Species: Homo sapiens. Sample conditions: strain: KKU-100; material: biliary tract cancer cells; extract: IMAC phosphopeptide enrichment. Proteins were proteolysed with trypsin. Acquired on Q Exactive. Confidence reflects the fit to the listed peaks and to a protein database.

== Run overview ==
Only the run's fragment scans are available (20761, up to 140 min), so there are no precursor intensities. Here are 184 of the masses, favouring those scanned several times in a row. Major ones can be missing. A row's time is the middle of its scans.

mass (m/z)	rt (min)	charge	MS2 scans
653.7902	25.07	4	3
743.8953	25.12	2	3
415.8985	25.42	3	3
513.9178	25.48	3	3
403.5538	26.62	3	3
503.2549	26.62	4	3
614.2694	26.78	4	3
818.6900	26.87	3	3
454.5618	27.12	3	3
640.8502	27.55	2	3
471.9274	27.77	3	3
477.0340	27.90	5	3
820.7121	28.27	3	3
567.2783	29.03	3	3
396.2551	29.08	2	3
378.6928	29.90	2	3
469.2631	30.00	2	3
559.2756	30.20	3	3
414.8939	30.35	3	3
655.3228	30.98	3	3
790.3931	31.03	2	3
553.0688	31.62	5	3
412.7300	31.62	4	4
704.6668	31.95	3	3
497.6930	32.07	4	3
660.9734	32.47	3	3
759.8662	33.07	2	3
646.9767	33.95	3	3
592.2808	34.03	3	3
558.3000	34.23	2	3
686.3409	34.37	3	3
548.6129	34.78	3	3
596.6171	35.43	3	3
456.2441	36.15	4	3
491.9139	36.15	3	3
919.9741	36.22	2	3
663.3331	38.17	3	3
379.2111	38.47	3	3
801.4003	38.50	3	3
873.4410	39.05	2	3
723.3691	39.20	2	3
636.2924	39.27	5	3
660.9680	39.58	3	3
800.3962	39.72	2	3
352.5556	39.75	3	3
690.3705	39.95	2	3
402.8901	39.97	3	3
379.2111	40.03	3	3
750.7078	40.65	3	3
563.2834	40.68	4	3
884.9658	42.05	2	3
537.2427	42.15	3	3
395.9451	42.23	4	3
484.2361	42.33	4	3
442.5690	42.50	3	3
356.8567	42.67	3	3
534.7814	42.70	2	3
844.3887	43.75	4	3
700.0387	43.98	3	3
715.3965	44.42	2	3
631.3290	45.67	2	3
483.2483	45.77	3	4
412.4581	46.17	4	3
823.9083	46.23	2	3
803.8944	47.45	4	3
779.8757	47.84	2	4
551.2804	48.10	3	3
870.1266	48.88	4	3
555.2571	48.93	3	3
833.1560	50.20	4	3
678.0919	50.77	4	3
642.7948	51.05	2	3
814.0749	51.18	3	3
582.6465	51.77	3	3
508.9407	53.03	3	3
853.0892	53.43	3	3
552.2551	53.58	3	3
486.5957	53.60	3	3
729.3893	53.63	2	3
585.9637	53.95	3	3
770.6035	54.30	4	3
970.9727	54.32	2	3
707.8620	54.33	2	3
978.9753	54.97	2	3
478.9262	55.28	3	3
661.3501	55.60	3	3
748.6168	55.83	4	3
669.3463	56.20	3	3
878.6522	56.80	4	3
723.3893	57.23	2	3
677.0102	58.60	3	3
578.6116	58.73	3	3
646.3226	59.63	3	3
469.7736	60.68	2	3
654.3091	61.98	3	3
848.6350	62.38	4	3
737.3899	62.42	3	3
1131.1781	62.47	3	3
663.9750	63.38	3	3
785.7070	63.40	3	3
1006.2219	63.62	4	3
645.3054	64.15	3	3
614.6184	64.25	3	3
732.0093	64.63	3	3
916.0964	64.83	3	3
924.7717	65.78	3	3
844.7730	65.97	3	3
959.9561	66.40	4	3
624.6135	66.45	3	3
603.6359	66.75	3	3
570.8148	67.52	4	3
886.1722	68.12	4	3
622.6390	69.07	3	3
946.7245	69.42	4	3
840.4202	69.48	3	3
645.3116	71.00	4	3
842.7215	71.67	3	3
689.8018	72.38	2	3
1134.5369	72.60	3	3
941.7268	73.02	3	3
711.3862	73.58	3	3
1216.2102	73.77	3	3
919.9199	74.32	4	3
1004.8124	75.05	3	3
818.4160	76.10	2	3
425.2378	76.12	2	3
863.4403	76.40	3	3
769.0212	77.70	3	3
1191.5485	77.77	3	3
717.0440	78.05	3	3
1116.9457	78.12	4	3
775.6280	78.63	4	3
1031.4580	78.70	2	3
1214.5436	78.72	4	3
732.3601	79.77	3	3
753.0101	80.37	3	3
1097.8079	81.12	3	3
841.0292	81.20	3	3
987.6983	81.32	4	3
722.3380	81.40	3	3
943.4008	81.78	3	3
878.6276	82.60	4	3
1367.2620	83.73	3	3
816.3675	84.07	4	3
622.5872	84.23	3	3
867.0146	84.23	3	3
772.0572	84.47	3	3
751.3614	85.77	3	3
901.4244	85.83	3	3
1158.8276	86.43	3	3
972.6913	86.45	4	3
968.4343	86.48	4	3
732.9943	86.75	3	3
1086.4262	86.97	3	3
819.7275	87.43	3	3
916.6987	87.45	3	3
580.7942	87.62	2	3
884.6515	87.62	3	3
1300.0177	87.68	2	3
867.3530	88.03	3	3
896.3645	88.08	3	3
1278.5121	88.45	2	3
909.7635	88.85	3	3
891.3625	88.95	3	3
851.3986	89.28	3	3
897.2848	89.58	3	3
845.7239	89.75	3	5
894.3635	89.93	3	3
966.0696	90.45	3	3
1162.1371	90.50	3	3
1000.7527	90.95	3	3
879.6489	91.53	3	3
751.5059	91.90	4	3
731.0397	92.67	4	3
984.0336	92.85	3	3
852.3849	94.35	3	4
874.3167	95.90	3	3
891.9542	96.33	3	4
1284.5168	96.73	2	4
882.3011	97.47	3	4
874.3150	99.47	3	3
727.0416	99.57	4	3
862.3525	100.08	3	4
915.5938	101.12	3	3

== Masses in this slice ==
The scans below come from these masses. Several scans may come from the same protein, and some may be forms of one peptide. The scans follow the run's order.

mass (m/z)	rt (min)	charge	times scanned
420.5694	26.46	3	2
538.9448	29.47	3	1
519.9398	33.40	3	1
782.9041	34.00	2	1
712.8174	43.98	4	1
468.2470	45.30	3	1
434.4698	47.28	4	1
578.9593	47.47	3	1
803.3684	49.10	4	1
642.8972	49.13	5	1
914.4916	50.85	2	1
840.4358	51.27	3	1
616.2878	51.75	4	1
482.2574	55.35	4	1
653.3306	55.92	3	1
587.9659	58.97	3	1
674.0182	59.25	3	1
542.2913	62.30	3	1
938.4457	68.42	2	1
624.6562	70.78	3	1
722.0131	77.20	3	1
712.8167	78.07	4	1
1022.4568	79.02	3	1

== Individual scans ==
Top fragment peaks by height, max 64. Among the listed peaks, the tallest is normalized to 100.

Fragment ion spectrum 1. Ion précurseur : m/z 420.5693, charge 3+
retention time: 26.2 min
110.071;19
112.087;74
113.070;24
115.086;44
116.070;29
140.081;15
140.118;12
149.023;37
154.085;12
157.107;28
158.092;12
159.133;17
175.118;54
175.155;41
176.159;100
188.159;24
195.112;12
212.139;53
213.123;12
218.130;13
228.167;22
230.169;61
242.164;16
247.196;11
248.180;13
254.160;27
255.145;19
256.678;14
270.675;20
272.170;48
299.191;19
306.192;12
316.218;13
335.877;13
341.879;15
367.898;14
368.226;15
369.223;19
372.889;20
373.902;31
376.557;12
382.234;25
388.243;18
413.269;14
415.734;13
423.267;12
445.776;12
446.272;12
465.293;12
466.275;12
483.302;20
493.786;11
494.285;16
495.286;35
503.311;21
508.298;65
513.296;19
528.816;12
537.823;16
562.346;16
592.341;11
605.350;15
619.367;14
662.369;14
Top candidate: no peptide assigned

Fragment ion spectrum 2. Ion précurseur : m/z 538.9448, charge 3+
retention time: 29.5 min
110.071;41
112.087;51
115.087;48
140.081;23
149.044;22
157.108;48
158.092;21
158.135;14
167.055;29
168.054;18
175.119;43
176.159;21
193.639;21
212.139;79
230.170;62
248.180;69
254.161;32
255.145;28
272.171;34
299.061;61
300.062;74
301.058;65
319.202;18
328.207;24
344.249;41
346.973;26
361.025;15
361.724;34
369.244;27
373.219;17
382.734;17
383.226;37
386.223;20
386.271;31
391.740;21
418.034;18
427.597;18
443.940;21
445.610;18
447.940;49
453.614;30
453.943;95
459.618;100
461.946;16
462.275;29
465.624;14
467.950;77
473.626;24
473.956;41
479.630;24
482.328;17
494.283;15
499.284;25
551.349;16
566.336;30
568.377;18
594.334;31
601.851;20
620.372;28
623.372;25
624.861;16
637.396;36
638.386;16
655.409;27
Top candidate: (+229.16)-RLSS(+79.97)PRT(+79.97)RPR
Reliability: 0.80
Could also be: (+229.16)-RLS(+79.97)S(+79.97)PRTRPR, 0.05
The peaks do not settle the modification site.
Peak identities (best match):
112.087	R-NH3 immonium
157.108	y1-H2O
158.092	y1-NH3
175.119	y1
193.639	b1(2+)
230.170	tag ion
254.161	y2-H2O
255.145	y2-NH3
272.171	y2
328.207	b4-H3PO4(2+)
382.734	y6-H3PO4(2+)
386.271	b1
482.328	b2-NH3
568.377	b3-H2O
655.409	b4-H3PO4

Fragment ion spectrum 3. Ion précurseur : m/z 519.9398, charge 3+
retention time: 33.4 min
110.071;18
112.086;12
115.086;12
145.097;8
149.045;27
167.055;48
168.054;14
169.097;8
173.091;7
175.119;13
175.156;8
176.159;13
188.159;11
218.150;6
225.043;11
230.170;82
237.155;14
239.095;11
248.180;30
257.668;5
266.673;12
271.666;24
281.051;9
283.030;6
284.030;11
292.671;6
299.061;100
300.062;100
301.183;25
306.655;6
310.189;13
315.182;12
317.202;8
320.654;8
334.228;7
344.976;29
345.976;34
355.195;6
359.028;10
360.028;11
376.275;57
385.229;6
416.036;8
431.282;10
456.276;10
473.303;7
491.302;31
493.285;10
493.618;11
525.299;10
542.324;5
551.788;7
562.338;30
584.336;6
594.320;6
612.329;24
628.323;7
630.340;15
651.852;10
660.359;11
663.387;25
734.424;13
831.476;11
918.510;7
Top candidate: (+229.16)-SRS(+79.97)SPATADK(+229.16)
Reliability: 0.95
Peak identities:
112.086	R-NH3 immonium
230.170	tag ion
237.155	b2(2+)
271.666	b3-H3PO4(2+)
315.182	b4-H3PO4(2+)
317.202	b1
320.654	b3(2+)
376.275	y1
456.276	b2-NH3
473.303	b2
491.302	y2
542.324	b3-H3PO4
562.338	y3
663.387	y4
734.424	y5
831.476	y6
918.510	y7

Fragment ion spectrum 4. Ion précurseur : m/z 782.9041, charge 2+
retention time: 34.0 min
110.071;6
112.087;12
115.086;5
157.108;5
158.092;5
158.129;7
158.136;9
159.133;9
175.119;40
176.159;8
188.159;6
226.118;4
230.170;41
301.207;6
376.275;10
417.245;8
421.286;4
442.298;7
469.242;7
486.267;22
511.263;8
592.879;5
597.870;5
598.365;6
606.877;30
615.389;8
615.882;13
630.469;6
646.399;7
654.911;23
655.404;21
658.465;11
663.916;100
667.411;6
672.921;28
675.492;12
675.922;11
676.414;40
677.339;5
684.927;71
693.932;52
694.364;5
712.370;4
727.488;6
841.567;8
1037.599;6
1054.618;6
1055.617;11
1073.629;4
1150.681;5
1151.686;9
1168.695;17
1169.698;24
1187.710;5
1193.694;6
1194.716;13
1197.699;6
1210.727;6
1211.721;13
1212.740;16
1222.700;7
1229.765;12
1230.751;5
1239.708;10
Top candidate: (+229.16)-AK(+229.16)S(+79.97)RS(+79.97)LER
Reliability: 0.90
Peak identities:
112.087	R-NH3 immonium
157.108	y1-H2O
158.092	y1-NH3
175.119	y1
230.170	tag ion
301.207	b1
417.245	y3
442.298	b4-H3PO4(2+)
486.267	y4-H3PO4
630.469	a2
658.465	b2
727.488	b3-H3PO4

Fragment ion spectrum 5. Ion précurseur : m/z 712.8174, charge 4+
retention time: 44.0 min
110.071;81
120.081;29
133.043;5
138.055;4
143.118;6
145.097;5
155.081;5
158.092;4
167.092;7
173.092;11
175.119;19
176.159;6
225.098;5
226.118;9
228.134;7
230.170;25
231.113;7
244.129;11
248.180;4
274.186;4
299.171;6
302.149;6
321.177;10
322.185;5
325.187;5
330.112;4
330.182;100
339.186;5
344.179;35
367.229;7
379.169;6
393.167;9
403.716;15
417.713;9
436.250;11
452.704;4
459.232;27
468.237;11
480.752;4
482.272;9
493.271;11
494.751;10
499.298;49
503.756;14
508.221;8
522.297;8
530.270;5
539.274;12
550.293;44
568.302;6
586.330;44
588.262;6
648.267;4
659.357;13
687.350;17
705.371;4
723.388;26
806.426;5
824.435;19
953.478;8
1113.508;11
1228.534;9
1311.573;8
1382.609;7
Top candidate: (+229.16)-HS(+79.97)GGHFTAAVQAM(+15.99)DC(+57.02)ETHSPQVR
Reliability: 0.99
Peak identities:
110.071	H immonium
120.081	F immonium
133.043	C(cam) immonium
145.097	int. TA-CO
155.081	int. TA-H2O
158.092	y1-NH3
173.092	int. TA
175.119	y1
225.098	int. HS
226.118	int. PQ
228.134	int. VQ
230.170	tag ion
244.129	int. TAA
274.186	y2
299.171	int. AVQ
325.187	int. PQV
344.179	b5-H3PO4(2+)
367.229	b1
393.167	b5(2+)
403.716	y7-H2O(2+)
417.713	b6-H3PO4(2+)
436.250	b2-H3PO4
468.237	b7-H3PO4(2+)
482.272	y4-NH3
493.271	b3-H3PO4
499.298	y4
503.756	b8-H3PO4(2+)
508.221	b7-H2O(2+)
539.274	b9-H3PO4(2+)
550.293	b4-H3PO4
586.330	y5
588.262	b9(2+)
648.267	b4
687.350	b5-H3PO4
705.371	y6-H2O
723.388	y6
806.426	y7-H2O
824.435	y7
953.478	y8
1113.508	y9
1228.534	y10
1311.573	y11-CH4SO
1382.609	y12-CH4SO

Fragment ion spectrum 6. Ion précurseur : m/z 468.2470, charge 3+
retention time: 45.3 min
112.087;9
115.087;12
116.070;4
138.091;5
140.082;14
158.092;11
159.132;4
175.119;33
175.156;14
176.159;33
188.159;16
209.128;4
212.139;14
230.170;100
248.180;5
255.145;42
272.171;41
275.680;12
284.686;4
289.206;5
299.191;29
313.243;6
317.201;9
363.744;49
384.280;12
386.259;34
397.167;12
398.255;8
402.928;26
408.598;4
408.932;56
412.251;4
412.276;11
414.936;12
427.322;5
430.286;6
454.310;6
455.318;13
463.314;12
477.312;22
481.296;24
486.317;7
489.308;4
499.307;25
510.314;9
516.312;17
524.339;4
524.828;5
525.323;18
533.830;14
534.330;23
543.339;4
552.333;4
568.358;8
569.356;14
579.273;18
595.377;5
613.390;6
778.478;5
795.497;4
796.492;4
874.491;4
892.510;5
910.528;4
Top candidate: (+229.16)-S(+79.97)LS(+79.97)PK(+229.16)PR
Reliability: 0.99
Peak identities:
112.087	R-NH3 immonium
158.092	y1-NH3
175.119	y1
230.170	tag ion
255.145	y2-NH3
272.171	y2
363.744	y4(2+)
397.167	b1
398.255	y5-H3PO4(2+)
412.276	b2-H3PO4
579.273	b3-H3PO4
795.497	y5-H3PO4

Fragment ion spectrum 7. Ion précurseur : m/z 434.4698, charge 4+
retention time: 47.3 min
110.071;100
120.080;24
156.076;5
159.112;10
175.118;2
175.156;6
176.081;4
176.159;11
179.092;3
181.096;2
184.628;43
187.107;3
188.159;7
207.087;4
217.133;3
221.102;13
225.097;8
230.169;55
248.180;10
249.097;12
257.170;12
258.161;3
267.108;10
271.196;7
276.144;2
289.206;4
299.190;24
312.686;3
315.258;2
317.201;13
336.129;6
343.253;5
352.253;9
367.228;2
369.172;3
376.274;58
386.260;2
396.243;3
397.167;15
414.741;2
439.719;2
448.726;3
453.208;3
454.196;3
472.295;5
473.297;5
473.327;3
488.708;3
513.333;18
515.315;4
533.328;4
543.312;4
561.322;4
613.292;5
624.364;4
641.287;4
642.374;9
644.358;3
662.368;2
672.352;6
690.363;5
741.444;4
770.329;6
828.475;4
Top candidate: (+229.16)-S(+79.97)PFEHSVEHK(+229.16)
Reliability: 0.99
Peak identities:
110.071	H immonium
120.080	F immonium
159.112	int. SV-CO
187.107	int. SV
207.087	int. HS-H2O
225.097	int. HS
230.169	tag ion
249.097	int. EH-H2O
257.170	y2(2+)
267.108	int. EH
312.686	y3-H2O(2+)
369.172	a1
376.274	y1
396.243	b2-H3PO4
397.167	b1
414.741	y5(2+)
448.726	b6-H3PO4(2+)
453.208	int. EHSV
454.196	b5(2+)
488.708	b6-H2O(2+)
513.333	y2
543.312	b3-H3PO4
613.292	a3
624.364	y3-H2O
641.287	b3
642.374	y3
672.352	b4-H3PO4
741.444	y4
770.329	b4
828.475	y5

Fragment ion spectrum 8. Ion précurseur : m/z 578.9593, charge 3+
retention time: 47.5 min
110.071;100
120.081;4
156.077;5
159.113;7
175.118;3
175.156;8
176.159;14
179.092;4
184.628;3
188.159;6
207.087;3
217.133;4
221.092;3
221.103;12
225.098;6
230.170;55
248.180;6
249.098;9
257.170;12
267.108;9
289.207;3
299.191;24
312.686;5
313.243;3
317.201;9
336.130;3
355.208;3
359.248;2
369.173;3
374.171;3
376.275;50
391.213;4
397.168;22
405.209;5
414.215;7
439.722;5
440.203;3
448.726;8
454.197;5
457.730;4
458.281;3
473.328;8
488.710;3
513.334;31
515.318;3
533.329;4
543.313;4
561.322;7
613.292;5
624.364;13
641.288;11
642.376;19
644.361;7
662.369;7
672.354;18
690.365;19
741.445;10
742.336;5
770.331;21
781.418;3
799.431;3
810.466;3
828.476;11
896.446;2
Same neutral mass as scan 7, in a different charge state and at about the same time. Shared peaks include that scan's b4, b5(2+), y1, y2, y2(2+), y3, y4 and y5.
Top candidate: (+229.16)-S(+79.97)PFEHSVEHK(+229.16)
Reliability: 0.99
Peak identities:
110.071	H immonium
120.081	F immonium
207.087	int. HS-H2O
225.098	int. HS
230.170	tag ion
249.098	int. EH-H2O
257.170	y2(2+)
267.108	int. EH
312.686	y3-H2O(2+)
359.248	y1-NH3
369.173	a1
374.171	int. PFE
376.275	y1
397.168	b1
405.209	b5-H3PO4(2+)
448.726	b6-H3PO4(2+)
454.197	b5(2+)
488.710	b6-H2O(2+)
513.334	y2
543.313	b3-H3PO4
613.292	a3
624.364	y3-H2O
641.288	b3
642.376	y3
672.354	b4-H3PO4
741.445	y4
742.336	a4
770.331	b4
810.466	y5-H2O
828.476	y5
896.446	b6-H3PO4

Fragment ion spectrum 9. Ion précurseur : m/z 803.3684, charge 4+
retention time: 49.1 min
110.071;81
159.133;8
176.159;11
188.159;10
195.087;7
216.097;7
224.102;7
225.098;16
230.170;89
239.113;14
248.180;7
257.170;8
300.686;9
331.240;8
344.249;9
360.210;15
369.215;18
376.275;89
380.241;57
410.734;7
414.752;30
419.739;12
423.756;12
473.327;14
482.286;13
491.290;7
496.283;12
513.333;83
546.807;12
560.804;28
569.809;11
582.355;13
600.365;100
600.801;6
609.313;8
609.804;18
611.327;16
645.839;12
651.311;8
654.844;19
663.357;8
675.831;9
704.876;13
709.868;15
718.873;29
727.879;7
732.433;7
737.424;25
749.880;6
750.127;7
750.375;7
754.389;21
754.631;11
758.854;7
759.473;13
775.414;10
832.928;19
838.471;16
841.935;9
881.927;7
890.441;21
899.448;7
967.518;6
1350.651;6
Top candidate: (+229.16)-GK(+229.16)DS(+79.97)YETSQLDDQS(+79.97)AETHSHK(+229.16)
Reliability: 0.90
Could also be: (+229.16)-GK(+229.16)DSYET(+79.97)SQLDDQS(+79.97)AETHSHK(+229.16), 0.10
The peaks do not settle the modification site.
Peak identities (best match):
110.071	H immonium
216.097	int. SQ
225.098	int. HS
230.170	tag ion
239.113	int. TH
257.170	y2(2+)
300.686	y3(2+)
360.210	y4-H2O(2+)
369.215	y4(2+)
376.275	y1
380.241	b3(2+)
410.734	y5-H2O(2+)
414.752	b4-H3PO4(2+)
419.739	y5(2+)
496.283	b5-H3PO4(2+)
513.333	y2
560.804	b6-H3PO4(2+)
582.355	y3-H2O
600.365	y3
611.327	b7-H3PO4(2+)
651.311	b7-H2O(2+)
654.844	b8-H3PO4(2+)
675.831	y10-H3PO4(2+)
718.873	b9-H3PO4(2+)
737.424	y4
758.854	b9-H2O(2+)
759.473	b3
775.414	b10-H3PO4(2+)
832.928	b11-H3PO4(2+)
838.471	y5
890.441	b12-H3PO4(2+)
967.518	y6
1350.651	y10-H3PO4

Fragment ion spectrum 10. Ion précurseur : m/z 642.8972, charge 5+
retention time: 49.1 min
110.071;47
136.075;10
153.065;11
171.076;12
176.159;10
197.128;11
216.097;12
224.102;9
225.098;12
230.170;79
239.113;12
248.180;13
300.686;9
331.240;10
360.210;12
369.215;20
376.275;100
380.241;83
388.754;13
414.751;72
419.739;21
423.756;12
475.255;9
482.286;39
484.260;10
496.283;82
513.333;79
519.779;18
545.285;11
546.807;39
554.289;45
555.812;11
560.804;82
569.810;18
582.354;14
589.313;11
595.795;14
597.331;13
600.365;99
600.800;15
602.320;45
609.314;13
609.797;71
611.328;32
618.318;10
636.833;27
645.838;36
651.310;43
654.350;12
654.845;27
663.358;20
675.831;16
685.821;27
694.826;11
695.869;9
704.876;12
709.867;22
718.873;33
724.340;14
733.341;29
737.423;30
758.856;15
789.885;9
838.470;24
The same neutral mass as scan 9, at another charge and at about the same time. The peaks in common include scan 9's y1, y2, y3, y3(2+), y4, y4(2+), y5 and y5(2+).
Top candidate: (+229.16)-GK(+229.16)DS(+79.97)YETSQLDDQS(+79.97)AETHSHK(+229.16)
Reliability: 0.98
Peak identities:
110.071	H immonium
136.075	Y immonium
216.097	int. SQ
225.098	int. HS
230.170	tag ion
239.113	int. TH
300.686	y3(2+)
360.210	y4-H2O(2+)
369.215	y4(2+)
376.275	y1
380.241	b3(2+)
414.751	b4-H3PO4(2+)
419.739	y5(2+)
475.255	y6-H2O(2+)
484.260	y6(2+)
496.283	b5-H3PO4(2+)
513.333	y2
519.779	y7(2+)
554.289	y8-H3PO4(2+)
560.804	b6-H3PO4(2+)
582.354	y3-H2O
600.365	y3
609.797	b6(2+)
611.328	b7-H3PO4(2+)
618.318	y9-H3PO4(2+)
651.310	b7-H2O(2+)
654.845	b8-H3PO4(2+)
675.831	y10-H3PO4(2+)
694.826	b8-H2O(2+)
718.873	b9-H3PO4(2+)
733.341	y11-H3PO4(2+)
737.423	y4
758.856	b9-H2O(2+)
789.885	y12-H3PO4(2+)
838.470	y5

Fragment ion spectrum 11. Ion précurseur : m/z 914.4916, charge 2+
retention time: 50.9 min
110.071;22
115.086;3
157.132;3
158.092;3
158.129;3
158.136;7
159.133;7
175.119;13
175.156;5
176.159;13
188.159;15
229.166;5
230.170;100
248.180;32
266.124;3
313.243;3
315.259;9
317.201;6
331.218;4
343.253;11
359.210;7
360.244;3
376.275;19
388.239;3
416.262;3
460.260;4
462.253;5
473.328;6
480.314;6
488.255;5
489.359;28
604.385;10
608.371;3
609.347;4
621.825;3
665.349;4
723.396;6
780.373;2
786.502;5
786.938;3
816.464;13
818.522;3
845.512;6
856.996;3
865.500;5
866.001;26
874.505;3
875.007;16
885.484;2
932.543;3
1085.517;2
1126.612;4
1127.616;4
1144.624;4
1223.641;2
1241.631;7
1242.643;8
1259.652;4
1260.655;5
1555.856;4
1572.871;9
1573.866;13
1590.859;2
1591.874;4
Top candidate: (+229.16)-EEK(+229.16)S(+79.97)PDDLK(+229.16)
Reliability: 0.99
Peak identities:
230.170	tag ion
331.218	a1
359.210	b1
376.275	y1
460.260	a2
488.255	b2
489.359	y2
604.385	y3
816.464	y5
845.512	b3
865.500	precursor-H3PO4(2+)
885.484	y6-H3PO4
1126.612	b6-H3PO4
1127.616	b6-H3PO4 13C
1241.631	b7-H3PO4
1242.643	b7-H3PO4 13C

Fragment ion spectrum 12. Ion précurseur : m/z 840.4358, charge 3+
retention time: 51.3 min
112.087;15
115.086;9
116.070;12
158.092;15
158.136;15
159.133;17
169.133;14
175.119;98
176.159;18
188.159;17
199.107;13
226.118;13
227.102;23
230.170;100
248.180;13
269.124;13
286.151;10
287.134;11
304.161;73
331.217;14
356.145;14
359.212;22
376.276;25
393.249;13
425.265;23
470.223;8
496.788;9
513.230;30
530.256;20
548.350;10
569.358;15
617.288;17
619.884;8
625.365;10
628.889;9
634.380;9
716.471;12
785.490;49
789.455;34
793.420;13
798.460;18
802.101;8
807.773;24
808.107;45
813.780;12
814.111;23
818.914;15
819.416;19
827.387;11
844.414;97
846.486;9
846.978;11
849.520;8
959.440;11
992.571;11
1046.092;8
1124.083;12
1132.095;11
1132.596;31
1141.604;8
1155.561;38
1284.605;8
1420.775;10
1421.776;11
Top candidate: (+229.16)-EK(+229.16)S(+79.97)PVREPVDNLSPEER
Reliability: 0.99
Peak identities:
112.087	R-NH3 immonium
158.092	y1-NH3
175.119	y1
199.107	int. EP-CO
227.102	int. EP
230.170	tag ion
286.151	y2-H2O
287.134	y2-NH3
304.161	y2
331.217	a1
356.145	int. PEE
359.212	b1
393.249	b3-H3PO4(2+)
513.230	y4-NH3
530.256	y4
569.358	b6-H3PO4(2+)
617.288	y5
716.471	b2
785.490	b3-H3PO4
789.455	b10-H3PO4(2+)
807.773	precursor-H3PO4(3+)
808.107	precursor-H3PO4(3+) 13C
818.914	y14(2+)
819.416	y14(2+) 13C
827.387	y7-NH3
844.414	y7
959.440	y8
1155.561	y10
1284.605	y11

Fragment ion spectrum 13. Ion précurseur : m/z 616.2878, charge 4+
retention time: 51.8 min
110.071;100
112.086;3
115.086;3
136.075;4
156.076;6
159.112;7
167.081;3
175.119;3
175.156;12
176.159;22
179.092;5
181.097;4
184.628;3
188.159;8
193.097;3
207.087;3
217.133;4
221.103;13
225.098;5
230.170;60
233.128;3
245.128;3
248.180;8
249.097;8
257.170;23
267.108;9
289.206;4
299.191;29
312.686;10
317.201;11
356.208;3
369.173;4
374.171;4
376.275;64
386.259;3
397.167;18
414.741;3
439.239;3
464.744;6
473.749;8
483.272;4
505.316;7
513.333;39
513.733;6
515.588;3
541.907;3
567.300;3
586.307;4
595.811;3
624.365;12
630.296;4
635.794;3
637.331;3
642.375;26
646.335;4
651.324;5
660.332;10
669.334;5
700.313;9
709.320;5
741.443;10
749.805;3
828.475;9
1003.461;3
Compared with scan 8, the neutral mass is about 727.27 Da heavier. Shared peaks include scan 8's b1, y1, y2, y2(2+), y3, y4 and y5.
Top candidate: (+229.16)-S(+79.97)PYGSRS(+79.97)PFEHSVEHK(+229.16)
Reliability: 0.70
Could also be: (+229.16)-S(+79.97)PYGS(+79.97)RSPFEHSVEHK(+229.16), 0.15; (+229.16)-S(+79.97)PY(+79.97)GSRSPFEHSVEHK(+229.16), 0.10
The peaks do not settle the modification site.
Peak identities (best match):
110.071	H immonium
112.086	R-NH3 immonium
136.075	Y immonium
207.087	int. HS-H2O
217.133	int. PF-CO
225.098	int. HS
230.170	tag ion
245.128	int. PF
249.097	int. EH-H2O
257.170	y2(2+)
267.108	int. EH
312.686	y3-H2O(2+)
369.173	a1
374.171	int. PFE
376.275	y1
397.167	b1
414.741	y5(2+)
483.272	y6(2+)
513.333	y2
513.733	b7-H3PO4(2+)
624.365	y3-H2O
635.794	b9-H3PO4(2+)
642.375	y3
700.313	b10-H3PO4(2+)
741.443	y4
828.475	y5

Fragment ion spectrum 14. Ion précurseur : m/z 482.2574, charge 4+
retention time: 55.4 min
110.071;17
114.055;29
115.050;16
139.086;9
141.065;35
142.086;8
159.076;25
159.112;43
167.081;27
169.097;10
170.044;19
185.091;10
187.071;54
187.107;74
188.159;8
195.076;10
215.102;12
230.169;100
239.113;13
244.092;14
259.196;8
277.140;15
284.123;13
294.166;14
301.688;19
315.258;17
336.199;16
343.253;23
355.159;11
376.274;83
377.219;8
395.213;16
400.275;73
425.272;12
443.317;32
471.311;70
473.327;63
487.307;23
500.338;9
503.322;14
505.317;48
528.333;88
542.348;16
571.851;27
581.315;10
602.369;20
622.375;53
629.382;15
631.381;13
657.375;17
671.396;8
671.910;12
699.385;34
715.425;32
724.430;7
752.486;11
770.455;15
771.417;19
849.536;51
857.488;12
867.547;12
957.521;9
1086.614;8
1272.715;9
Top candidate: (+42.01)-AADVSVTHRPPLS(+79.97)PK(+229.16)
Reliability: 0.99
Peak identities:
110.071	H immonium
114.055	b1
167.081	b2-H2O
185.091	b2
230.169	tag ion
376.274	y1
395.213	int. THR
425.272	y6-H3PO4(2+)
473.327	y2
503.322	y7-H3PO4(2+)
542.348	y3-H3PO4
571.851	y8-H3PO4(2+)
581.315	y13(3+)
622.375	y9-H3PO4(2+)
671.910	y10-H3PO4(2+)
715.425	y11-H3PO4(2+)
752.486	y5-H3PO4
849.536	y6-H3PO4

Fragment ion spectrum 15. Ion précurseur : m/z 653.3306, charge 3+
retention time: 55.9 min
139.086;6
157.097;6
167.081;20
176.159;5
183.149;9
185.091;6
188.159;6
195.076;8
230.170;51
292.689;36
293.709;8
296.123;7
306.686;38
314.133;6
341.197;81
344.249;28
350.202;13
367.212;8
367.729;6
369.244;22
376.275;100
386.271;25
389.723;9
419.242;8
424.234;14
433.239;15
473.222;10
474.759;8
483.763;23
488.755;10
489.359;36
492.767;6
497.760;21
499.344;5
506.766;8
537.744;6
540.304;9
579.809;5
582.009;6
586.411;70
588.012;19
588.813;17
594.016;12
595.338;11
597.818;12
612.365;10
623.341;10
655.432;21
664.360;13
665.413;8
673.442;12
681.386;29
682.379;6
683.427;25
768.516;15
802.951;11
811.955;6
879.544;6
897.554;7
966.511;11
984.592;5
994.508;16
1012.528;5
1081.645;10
Top candidate: (+229.16)-RPES(+79.97)PSEIS(+79.97)PIK(+229.16)
Reliability: 0.98
Peak identities:
157.097	int. PS-CO
167.081	int. PS-H2O
185.091	int. PS
230.170	tag ion
293.709	y3(2+)
296.123	int. PSE-H2O
306.686	b3(2+)
314.133	int. PSE
341.197	b4-H3PO4(2+)
376.275	y1
386.271	b1
389.723	b5-H3PO4(2+)
433.239	b6-H3PO4(2+)
473.222	b6-H2O(2+)
489.359	y2
497.760	b7-H3PO4(2+)
537.744	b7-H2O(2+)
586.411	y3
595.338	b3-NH3
612.365	b3
655.432	y4-H3PO4
681.386	b4-H3PO4
768.516	y5-H3PO4
897.554	y6-H3PO4
984.592	y7-H3PO4
994.508	b7-H3PO4
1081.645	y8-H3PO4

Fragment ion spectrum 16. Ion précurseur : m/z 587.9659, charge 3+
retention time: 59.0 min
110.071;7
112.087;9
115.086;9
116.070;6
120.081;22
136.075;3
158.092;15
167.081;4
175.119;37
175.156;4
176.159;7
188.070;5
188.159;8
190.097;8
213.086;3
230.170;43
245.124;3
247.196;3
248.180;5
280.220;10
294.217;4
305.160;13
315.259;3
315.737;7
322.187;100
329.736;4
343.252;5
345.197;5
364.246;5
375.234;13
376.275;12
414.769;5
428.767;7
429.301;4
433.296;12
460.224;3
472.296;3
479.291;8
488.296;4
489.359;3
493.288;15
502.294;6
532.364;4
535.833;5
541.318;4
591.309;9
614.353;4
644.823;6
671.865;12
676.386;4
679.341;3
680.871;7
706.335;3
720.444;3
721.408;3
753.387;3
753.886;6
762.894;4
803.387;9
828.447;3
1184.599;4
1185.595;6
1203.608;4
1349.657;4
Top candidate: (+229.16)-K(+229.16)AS(+79.97)EEIEDFR
Reliability: 0.99
Peak identities:
112.087	R-NH3 immonium
120.081	F immonium
158.092	y1-NH3
175.119	y1
230.170	tag ion
294.217	b1(2+)
305.160	y2-NH3
322.187	y2
329.736	b2(2+)
364.246	b3-H3PO4(2+)
428.767	b4-H3PO4(2+)
493.288	b5-H3PO4(2+)
614.353	b7-H3PO4(2+)
671.865	b8-H3PO4(2+)
679.341	y5

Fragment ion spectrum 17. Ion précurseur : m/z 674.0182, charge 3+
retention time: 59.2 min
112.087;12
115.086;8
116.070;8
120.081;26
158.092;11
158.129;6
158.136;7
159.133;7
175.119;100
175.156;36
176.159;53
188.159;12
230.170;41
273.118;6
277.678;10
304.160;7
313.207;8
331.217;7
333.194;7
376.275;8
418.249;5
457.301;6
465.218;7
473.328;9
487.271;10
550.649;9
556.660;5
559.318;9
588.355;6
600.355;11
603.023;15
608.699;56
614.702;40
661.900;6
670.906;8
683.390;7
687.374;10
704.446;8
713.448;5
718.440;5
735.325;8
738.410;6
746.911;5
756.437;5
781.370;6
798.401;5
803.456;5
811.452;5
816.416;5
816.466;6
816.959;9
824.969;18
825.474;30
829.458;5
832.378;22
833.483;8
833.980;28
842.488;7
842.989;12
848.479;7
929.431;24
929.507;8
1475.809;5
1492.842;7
Top candidate: (+229.16)-T(+79.97)K(+229.16)S(+79.97)RIEQGIVDR
Reliability: 0.99
Peak identities:
112.087	R-NH3 immonium
158.092	y1-NH3
175.119	y1
230.170	tag ion
273.118	y2-NH3
559.318	y5
687.374	y6
756.437	y11-H3PO4(2+)
798.401	y7-H2O
816.416	y7
816.959	b10-H3PO4(2+)
929.507	y8

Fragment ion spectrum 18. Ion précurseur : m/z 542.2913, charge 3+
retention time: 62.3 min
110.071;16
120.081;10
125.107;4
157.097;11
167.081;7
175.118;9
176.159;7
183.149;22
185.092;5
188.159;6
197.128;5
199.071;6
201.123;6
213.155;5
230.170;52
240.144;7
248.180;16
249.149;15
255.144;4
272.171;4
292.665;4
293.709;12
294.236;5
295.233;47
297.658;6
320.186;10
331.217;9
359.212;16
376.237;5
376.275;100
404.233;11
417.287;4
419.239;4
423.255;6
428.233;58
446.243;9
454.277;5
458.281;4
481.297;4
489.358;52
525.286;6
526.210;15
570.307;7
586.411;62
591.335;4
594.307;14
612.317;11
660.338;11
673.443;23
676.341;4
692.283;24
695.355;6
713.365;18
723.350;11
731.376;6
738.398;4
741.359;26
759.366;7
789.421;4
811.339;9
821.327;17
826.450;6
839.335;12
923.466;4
Compared with scan 15, this peptide measures about 333.12 Da lighter. The peaks in common include scan 15's y1, y2, y3 and y3(2+).
Top candidate: (+229.16)-ES(+79.97)PSEISPIK(+229.16)
Reliability: 0.99
Peak identities:
157.097	int. PS-CO
167.081	int. PS-H2O
185.092	int. PS
201.123	int. IS
230.170	tag ion
293.709	y3(2+)
331.217	a1
359.212	b1
376.275	y1
428.233	b2-H3PO4
489.358	y2
525.286	b3-H3PO4
526.210	b2
586.411	y3
612.317	b4-H3PO4
673.443	y4
692.283	b4-H2O
741.359	b5-H3PO4
811.339	a5
821.327	b5-H2O
839.335	b5

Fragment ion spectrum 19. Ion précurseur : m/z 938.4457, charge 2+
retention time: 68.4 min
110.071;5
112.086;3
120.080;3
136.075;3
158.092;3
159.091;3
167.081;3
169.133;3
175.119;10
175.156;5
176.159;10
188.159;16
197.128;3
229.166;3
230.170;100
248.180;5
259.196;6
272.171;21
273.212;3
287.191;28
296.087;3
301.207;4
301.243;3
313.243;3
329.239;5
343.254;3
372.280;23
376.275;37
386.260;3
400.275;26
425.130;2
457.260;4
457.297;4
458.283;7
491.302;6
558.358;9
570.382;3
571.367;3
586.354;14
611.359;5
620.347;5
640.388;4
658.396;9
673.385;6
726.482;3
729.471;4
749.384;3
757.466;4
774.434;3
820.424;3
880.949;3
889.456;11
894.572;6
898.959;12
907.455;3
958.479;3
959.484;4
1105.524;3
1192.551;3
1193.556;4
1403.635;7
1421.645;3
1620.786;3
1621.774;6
Top candidate: (+229.16)-GLWSTDS(+79.97)AEEDK(+229.16)
Reliability: 0.90
Could also be: (+229.16)-GLWST(+79.97)DSAEEDK(+229.16), 0.10
The peaks do not settle the modification site.
Peak identities (best match):
159.091	W immonium
230.170	tag ion
259.196	a1
287.191	b1
372.280	a2
376.275	y1
400.275	b2
491.302	y2
558.358	a3
586.354	b3
620.347	y3
673.385	b4
749.384	y4
774.434	b5
820.424	y5
889.456	b6
958.479	b7-H3PO4
1105.524	y8-H3PO4
1192.551	y9-H3PO4

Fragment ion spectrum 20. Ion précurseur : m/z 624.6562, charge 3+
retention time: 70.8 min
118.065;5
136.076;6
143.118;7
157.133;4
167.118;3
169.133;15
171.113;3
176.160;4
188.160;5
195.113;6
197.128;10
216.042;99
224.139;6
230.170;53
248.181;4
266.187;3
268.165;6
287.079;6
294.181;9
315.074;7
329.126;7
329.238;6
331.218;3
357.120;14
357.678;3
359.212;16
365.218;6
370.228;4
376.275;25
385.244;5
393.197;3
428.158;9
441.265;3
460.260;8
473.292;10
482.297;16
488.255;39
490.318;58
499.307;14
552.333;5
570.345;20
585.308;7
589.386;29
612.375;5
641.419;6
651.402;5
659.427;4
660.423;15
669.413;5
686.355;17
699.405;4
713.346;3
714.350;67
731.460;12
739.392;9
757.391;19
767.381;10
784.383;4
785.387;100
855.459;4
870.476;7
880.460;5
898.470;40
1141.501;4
Top candidate: (+229.16)-EEPEALY(+79.97)AAVNK(+229.16)
Reliability: 0.99
Peak identities:
136.076	Y immonium
143.118	int. AV-CO
171.113	int. AV
216.042	Y(ph) immonium
230.170	tag ion
287.079	int. Y(+79.97)A-CO
315.074	int. Y(+79.97)A
329.126	int. LY(+79.97)-CO
331.218	a1
357.120	int. LY(+79.97)
359.212	b1
376.275	y1
428.158	int. ALY(+79.97)
460.260	a2
473.292	y2-NH3
488.255	b2
490.318	y2
585.308	b3
589.386	y3
660.423	y4
686.355	a4
714.350	b4
731.460	y5
757.391	a5
767.381	b5-H2O
785.387	b5
870.476	a6
880.460	b6-H2O
898.470	b6
1141.501	b7

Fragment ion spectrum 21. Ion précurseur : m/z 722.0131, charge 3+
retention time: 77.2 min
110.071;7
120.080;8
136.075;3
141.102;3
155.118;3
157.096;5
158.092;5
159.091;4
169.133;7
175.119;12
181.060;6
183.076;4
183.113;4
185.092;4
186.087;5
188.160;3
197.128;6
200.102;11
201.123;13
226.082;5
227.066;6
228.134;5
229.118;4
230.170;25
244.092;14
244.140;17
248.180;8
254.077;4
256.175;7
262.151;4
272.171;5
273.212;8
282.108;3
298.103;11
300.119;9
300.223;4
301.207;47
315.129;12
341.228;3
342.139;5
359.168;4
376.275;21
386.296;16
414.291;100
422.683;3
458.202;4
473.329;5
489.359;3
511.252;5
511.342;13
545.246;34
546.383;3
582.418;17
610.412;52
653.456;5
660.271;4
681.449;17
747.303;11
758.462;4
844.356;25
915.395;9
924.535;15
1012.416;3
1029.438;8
Top candidate: (+229.16)-AIPVAQDLNAPSDWDS(+79.97)R
Reliability: 0.99
Peak identities:
157.096	int. PS-CO
158.092	y1-NH3
159.091	W immonium
169.133	int. PV-CO
175.119	y1
185.092	int. PS
186.087	int. NA
197.128	int. PV
200.102	int. AQ
201.123	int. DL-CO
228.134	int. LN
229.118	int. DL
230.170	tag ion
244.092	int. QD
244.140	y2-H3PO4
273.212	a1
282.108	int. PSD-H2O
300.119	int. PSD
301.207	b1
315.129	int. AQD
359.168	y3-H3PO4
386.296	a2
414.291	b2
422.683	y7-H3PO4(2+)
458.202	y8-H3PO4(2+)
511.252	int. PVAQD
511.342	b3
545.246	y4-H3PO4
582.418	a4
610.412	b4
653.456	a5
660.271	y5-H3PO4
681.449	b5
747.303	y6-H3PO4
844.356	y7-H3PO4
915.395	y8-H3PO4
924.535	b7
1029.438	y9-H3PO4

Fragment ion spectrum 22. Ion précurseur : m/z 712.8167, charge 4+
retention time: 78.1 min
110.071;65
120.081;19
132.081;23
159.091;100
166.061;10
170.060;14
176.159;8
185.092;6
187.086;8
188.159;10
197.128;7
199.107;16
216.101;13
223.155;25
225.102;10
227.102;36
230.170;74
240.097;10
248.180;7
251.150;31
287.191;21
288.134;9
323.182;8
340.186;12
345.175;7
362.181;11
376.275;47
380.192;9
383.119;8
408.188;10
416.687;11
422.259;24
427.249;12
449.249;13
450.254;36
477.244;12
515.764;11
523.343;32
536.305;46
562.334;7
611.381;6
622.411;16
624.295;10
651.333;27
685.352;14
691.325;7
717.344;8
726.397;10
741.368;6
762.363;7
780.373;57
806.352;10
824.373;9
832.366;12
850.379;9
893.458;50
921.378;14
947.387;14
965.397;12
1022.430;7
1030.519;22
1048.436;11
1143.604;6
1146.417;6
Top candidate: (+229.16)-GYTS(+79.97)DDDTWEPEIHLEDC(+57.02)K(+229.16)
Reliability: 0.60
Could also be: (+229.16)-GYT(+79.97)SDDDTWEPEIHLEDC(+57.02)K(+229.16), 0.40
The peaks do not settle the modification site.
Peak identities (best match):
110.071	H immonium
159.091	W immonium
199.107	int. EP-CO
223.155	int. IH-CO
227.102	int. EP
230.170	tag ion
251.150	int. IH
287.191	b1
288.134	int. TW
340.186	int. PEI
362.181	int. EIH-H2O
376.275	y1
380.192	int. EIH
422.259	a2
450.254	b2
477.244	int. PEIH
515.764	y6(2+)
536.305	y2
651.333	y3
685.352	y9(2+)
762.363	y4-H2O
780.373	y4
850.379	b6-H3PO4
893.458	y5
965.397	b7-H3PO4
1030.519	y6
1143.604	y7
1146.417	b8-H2O

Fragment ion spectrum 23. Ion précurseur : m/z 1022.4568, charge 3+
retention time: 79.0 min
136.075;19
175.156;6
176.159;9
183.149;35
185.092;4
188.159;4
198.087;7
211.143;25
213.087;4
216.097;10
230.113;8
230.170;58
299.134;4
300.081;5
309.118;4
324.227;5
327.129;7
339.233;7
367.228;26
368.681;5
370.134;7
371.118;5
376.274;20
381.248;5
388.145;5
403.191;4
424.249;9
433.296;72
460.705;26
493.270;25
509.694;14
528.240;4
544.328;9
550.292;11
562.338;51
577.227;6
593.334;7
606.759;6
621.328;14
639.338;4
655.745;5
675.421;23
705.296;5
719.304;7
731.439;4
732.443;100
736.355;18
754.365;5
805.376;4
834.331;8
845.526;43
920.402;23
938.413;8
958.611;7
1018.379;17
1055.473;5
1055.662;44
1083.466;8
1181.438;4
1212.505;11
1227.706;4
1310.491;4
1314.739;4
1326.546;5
Top candidate: (+229.16)-HGS(+79.97)GADS(+79.97)DYENTQSGDPLLGLEGK(+229.16)
Reliability: 0.90
Could also be: (+229.16)-HGS(+79.97)GADSDY(+79.97)ENTQSGDPLLGLEGK(+229.16), 0.05
The peaks do not settle the modification site.
Peak identities (best match):
136.075	Y immonium
183.149	int. PL-CO
185.092	int. DP-CO
198.087	int. NT-H2O
211.143	int. PL
213.087	int. DP
216.097	int. NT
230.113	int. TQ
230.170	tag ion
324.227	int. PLL
339.233	a1
367.228	b1
368.681	b6-H3PO4(2+)
376.274	y1
381.248	int. PLLG
388.145	int. QSGD
424.249	b2
433.296	y2
493.270	b3-H3PO4
509.694	b8-H3PO4(2+)
544.328	y3-H2O
550.292	b4-H3PO4
562.338	y3
621.328	b5-H3PO4
655.745	b10-H3PO4(2+)
675.421	y4
719.304	b5
732.443	y5
736.355	b6-H3PO4
834.331	b6
845.526	y6
958.611	y7
1018.379	b8-H3PO4
1055.662	y8
1181.438	b9-H3PO4
1227.706	y10
1310.491	b10-H3PO4
1314.739	y11

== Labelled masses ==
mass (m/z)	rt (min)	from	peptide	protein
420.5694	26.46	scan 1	not assigned	-
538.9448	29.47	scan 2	(+229.16)-RLSS(+79.97)PRT(+79.97)RPR (site uncertain)	PRP4K
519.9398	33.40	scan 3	(+229.16)-SRS(+79.97)SPATADK(+229.16)	SHROOM3
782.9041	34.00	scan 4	(+229.16)-AK(+229.16)S(+79.97)RS(+79.97)LER	PRP4K
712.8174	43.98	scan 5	(+229.16)-HS(+79.97)GGHFTAAVQAM(+15.99)DC(+57.02)ETHSPQVR	DYRK1A
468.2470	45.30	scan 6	(+229.16)-S(+79.97)LS(+79.97)PK(+229.16)PR	PRP4K
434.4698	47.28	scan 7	(+229.16)-S(+79.97)PFEHSVEHK(+229.16)	CHD1
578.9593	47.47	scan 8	(+229.16)-S(+79.97)PFEHSVEHK(+229.16)	CHD1
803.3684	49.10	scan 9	(+229.16)-GK(+229.16)DS(+79.97)YETSQLDDQS(+79.97)AETHSHK(+229.16) (site uncertain)	SPP1
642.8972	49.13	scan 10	(+229.16)-GK(+229.16)DS(+79.97)YETSQLDDQS(+79.97)AETHSHK(+229.16)	SPP1
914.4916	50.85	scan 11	(+229.16)-EEK(+229.16)S(+79.97)PDDLK(+229.16)	MPHOSPH8
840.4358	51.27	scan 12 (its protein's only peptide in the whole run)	(+229.16)-EK(+229.16)S(+79.97)PVREPVDNLSPEER	RBM23 (rests on one peptide)
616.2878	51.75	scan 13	(+229.16)-S(+79.97)PYGSRS(+79.97)PFEHSVEHK(+229.16) (site uncertain)	CHD1
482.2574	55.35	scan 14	(+42.01)-AADVSVTHRPPLS(+79.97)PK(+229.16)	RAVER1 (or a close relative)
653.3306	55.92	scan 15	(+229.16)-RPES(+79.97)PSEIS(+79.97)PIK(+229.16)	WAPL
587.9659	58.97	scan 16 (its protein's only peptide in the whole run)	(+229.16)-K(+229.16)AS(+79.97)EEIEDFR	IFT43 (rests on one peptide)
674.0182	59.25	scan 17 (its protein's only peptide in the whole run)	(+229.16)-T(+79.97)K(+229.16)S(+79.97)RIEQGIVDR	LRRC8A (rests on one peptide)
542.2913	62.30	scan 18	(+229.16)-ES(+79.97)PSEISPIK(+229.16)	WAPL
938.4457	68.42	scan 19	(+229.16)-GLWSTDS(+79.97)AEEDK(+229.16) (site uncertain)	MPHOSPH8
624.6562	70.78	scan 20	(+229.16)-EEPEALY(+79.97)AAVNK(+229.16)	ITSN2
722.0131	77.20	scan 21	(+229.16)-AIPVAQDLNAPSDWDS(+79.97)R	SPP1
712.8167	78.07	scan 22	(+229.16)-GYTS(+79.97)DDDTWEPEIHLEDC(+57.02)K(+229.16) (site uncertain)	MPHOSPH8
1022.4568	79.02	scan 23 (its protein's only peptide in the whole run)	(+229.16)-HGS(+79.97)GADS(+79.97)DYENTQSGDPLLGLEGK(+229.16) (site uncertain)	GIT1 (rests on one peptide)

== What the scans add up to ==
- Scans 2, 4 and 6: 3 peptides of Serine/threonine-protein kinase PRP4 homolog (PRP4K, Q13523). These scans cover residues 354-360, 392-399 and 408-417 of its 1007 residues.
- Scans 7, 8 and 13: 2 peptides of Chromodomain-helicase-DNA-binding protein 1 (CHD1, O14646). These scans cover residues 1683-1698 of its 1710 residues.
- Scans 9, 10 and 21: 2 peptides of Osteopontin (SPP1, P10451). These scans cover residues 204-241 of its 314 residues.
- Scans 11, 19 and 22: 3 peptides of M-phase phosphoprotein 8 (MPHOSPH8, Q99549). These scans cover residues 82-100, 161-169 and 397-408 of its 860 residues.
- Scans 15 and 18: 2 peptides of Wings apart-like protein homolog (WAPL, Q7Z5K2). These scans cover residues 218-229 of its 1190 residues.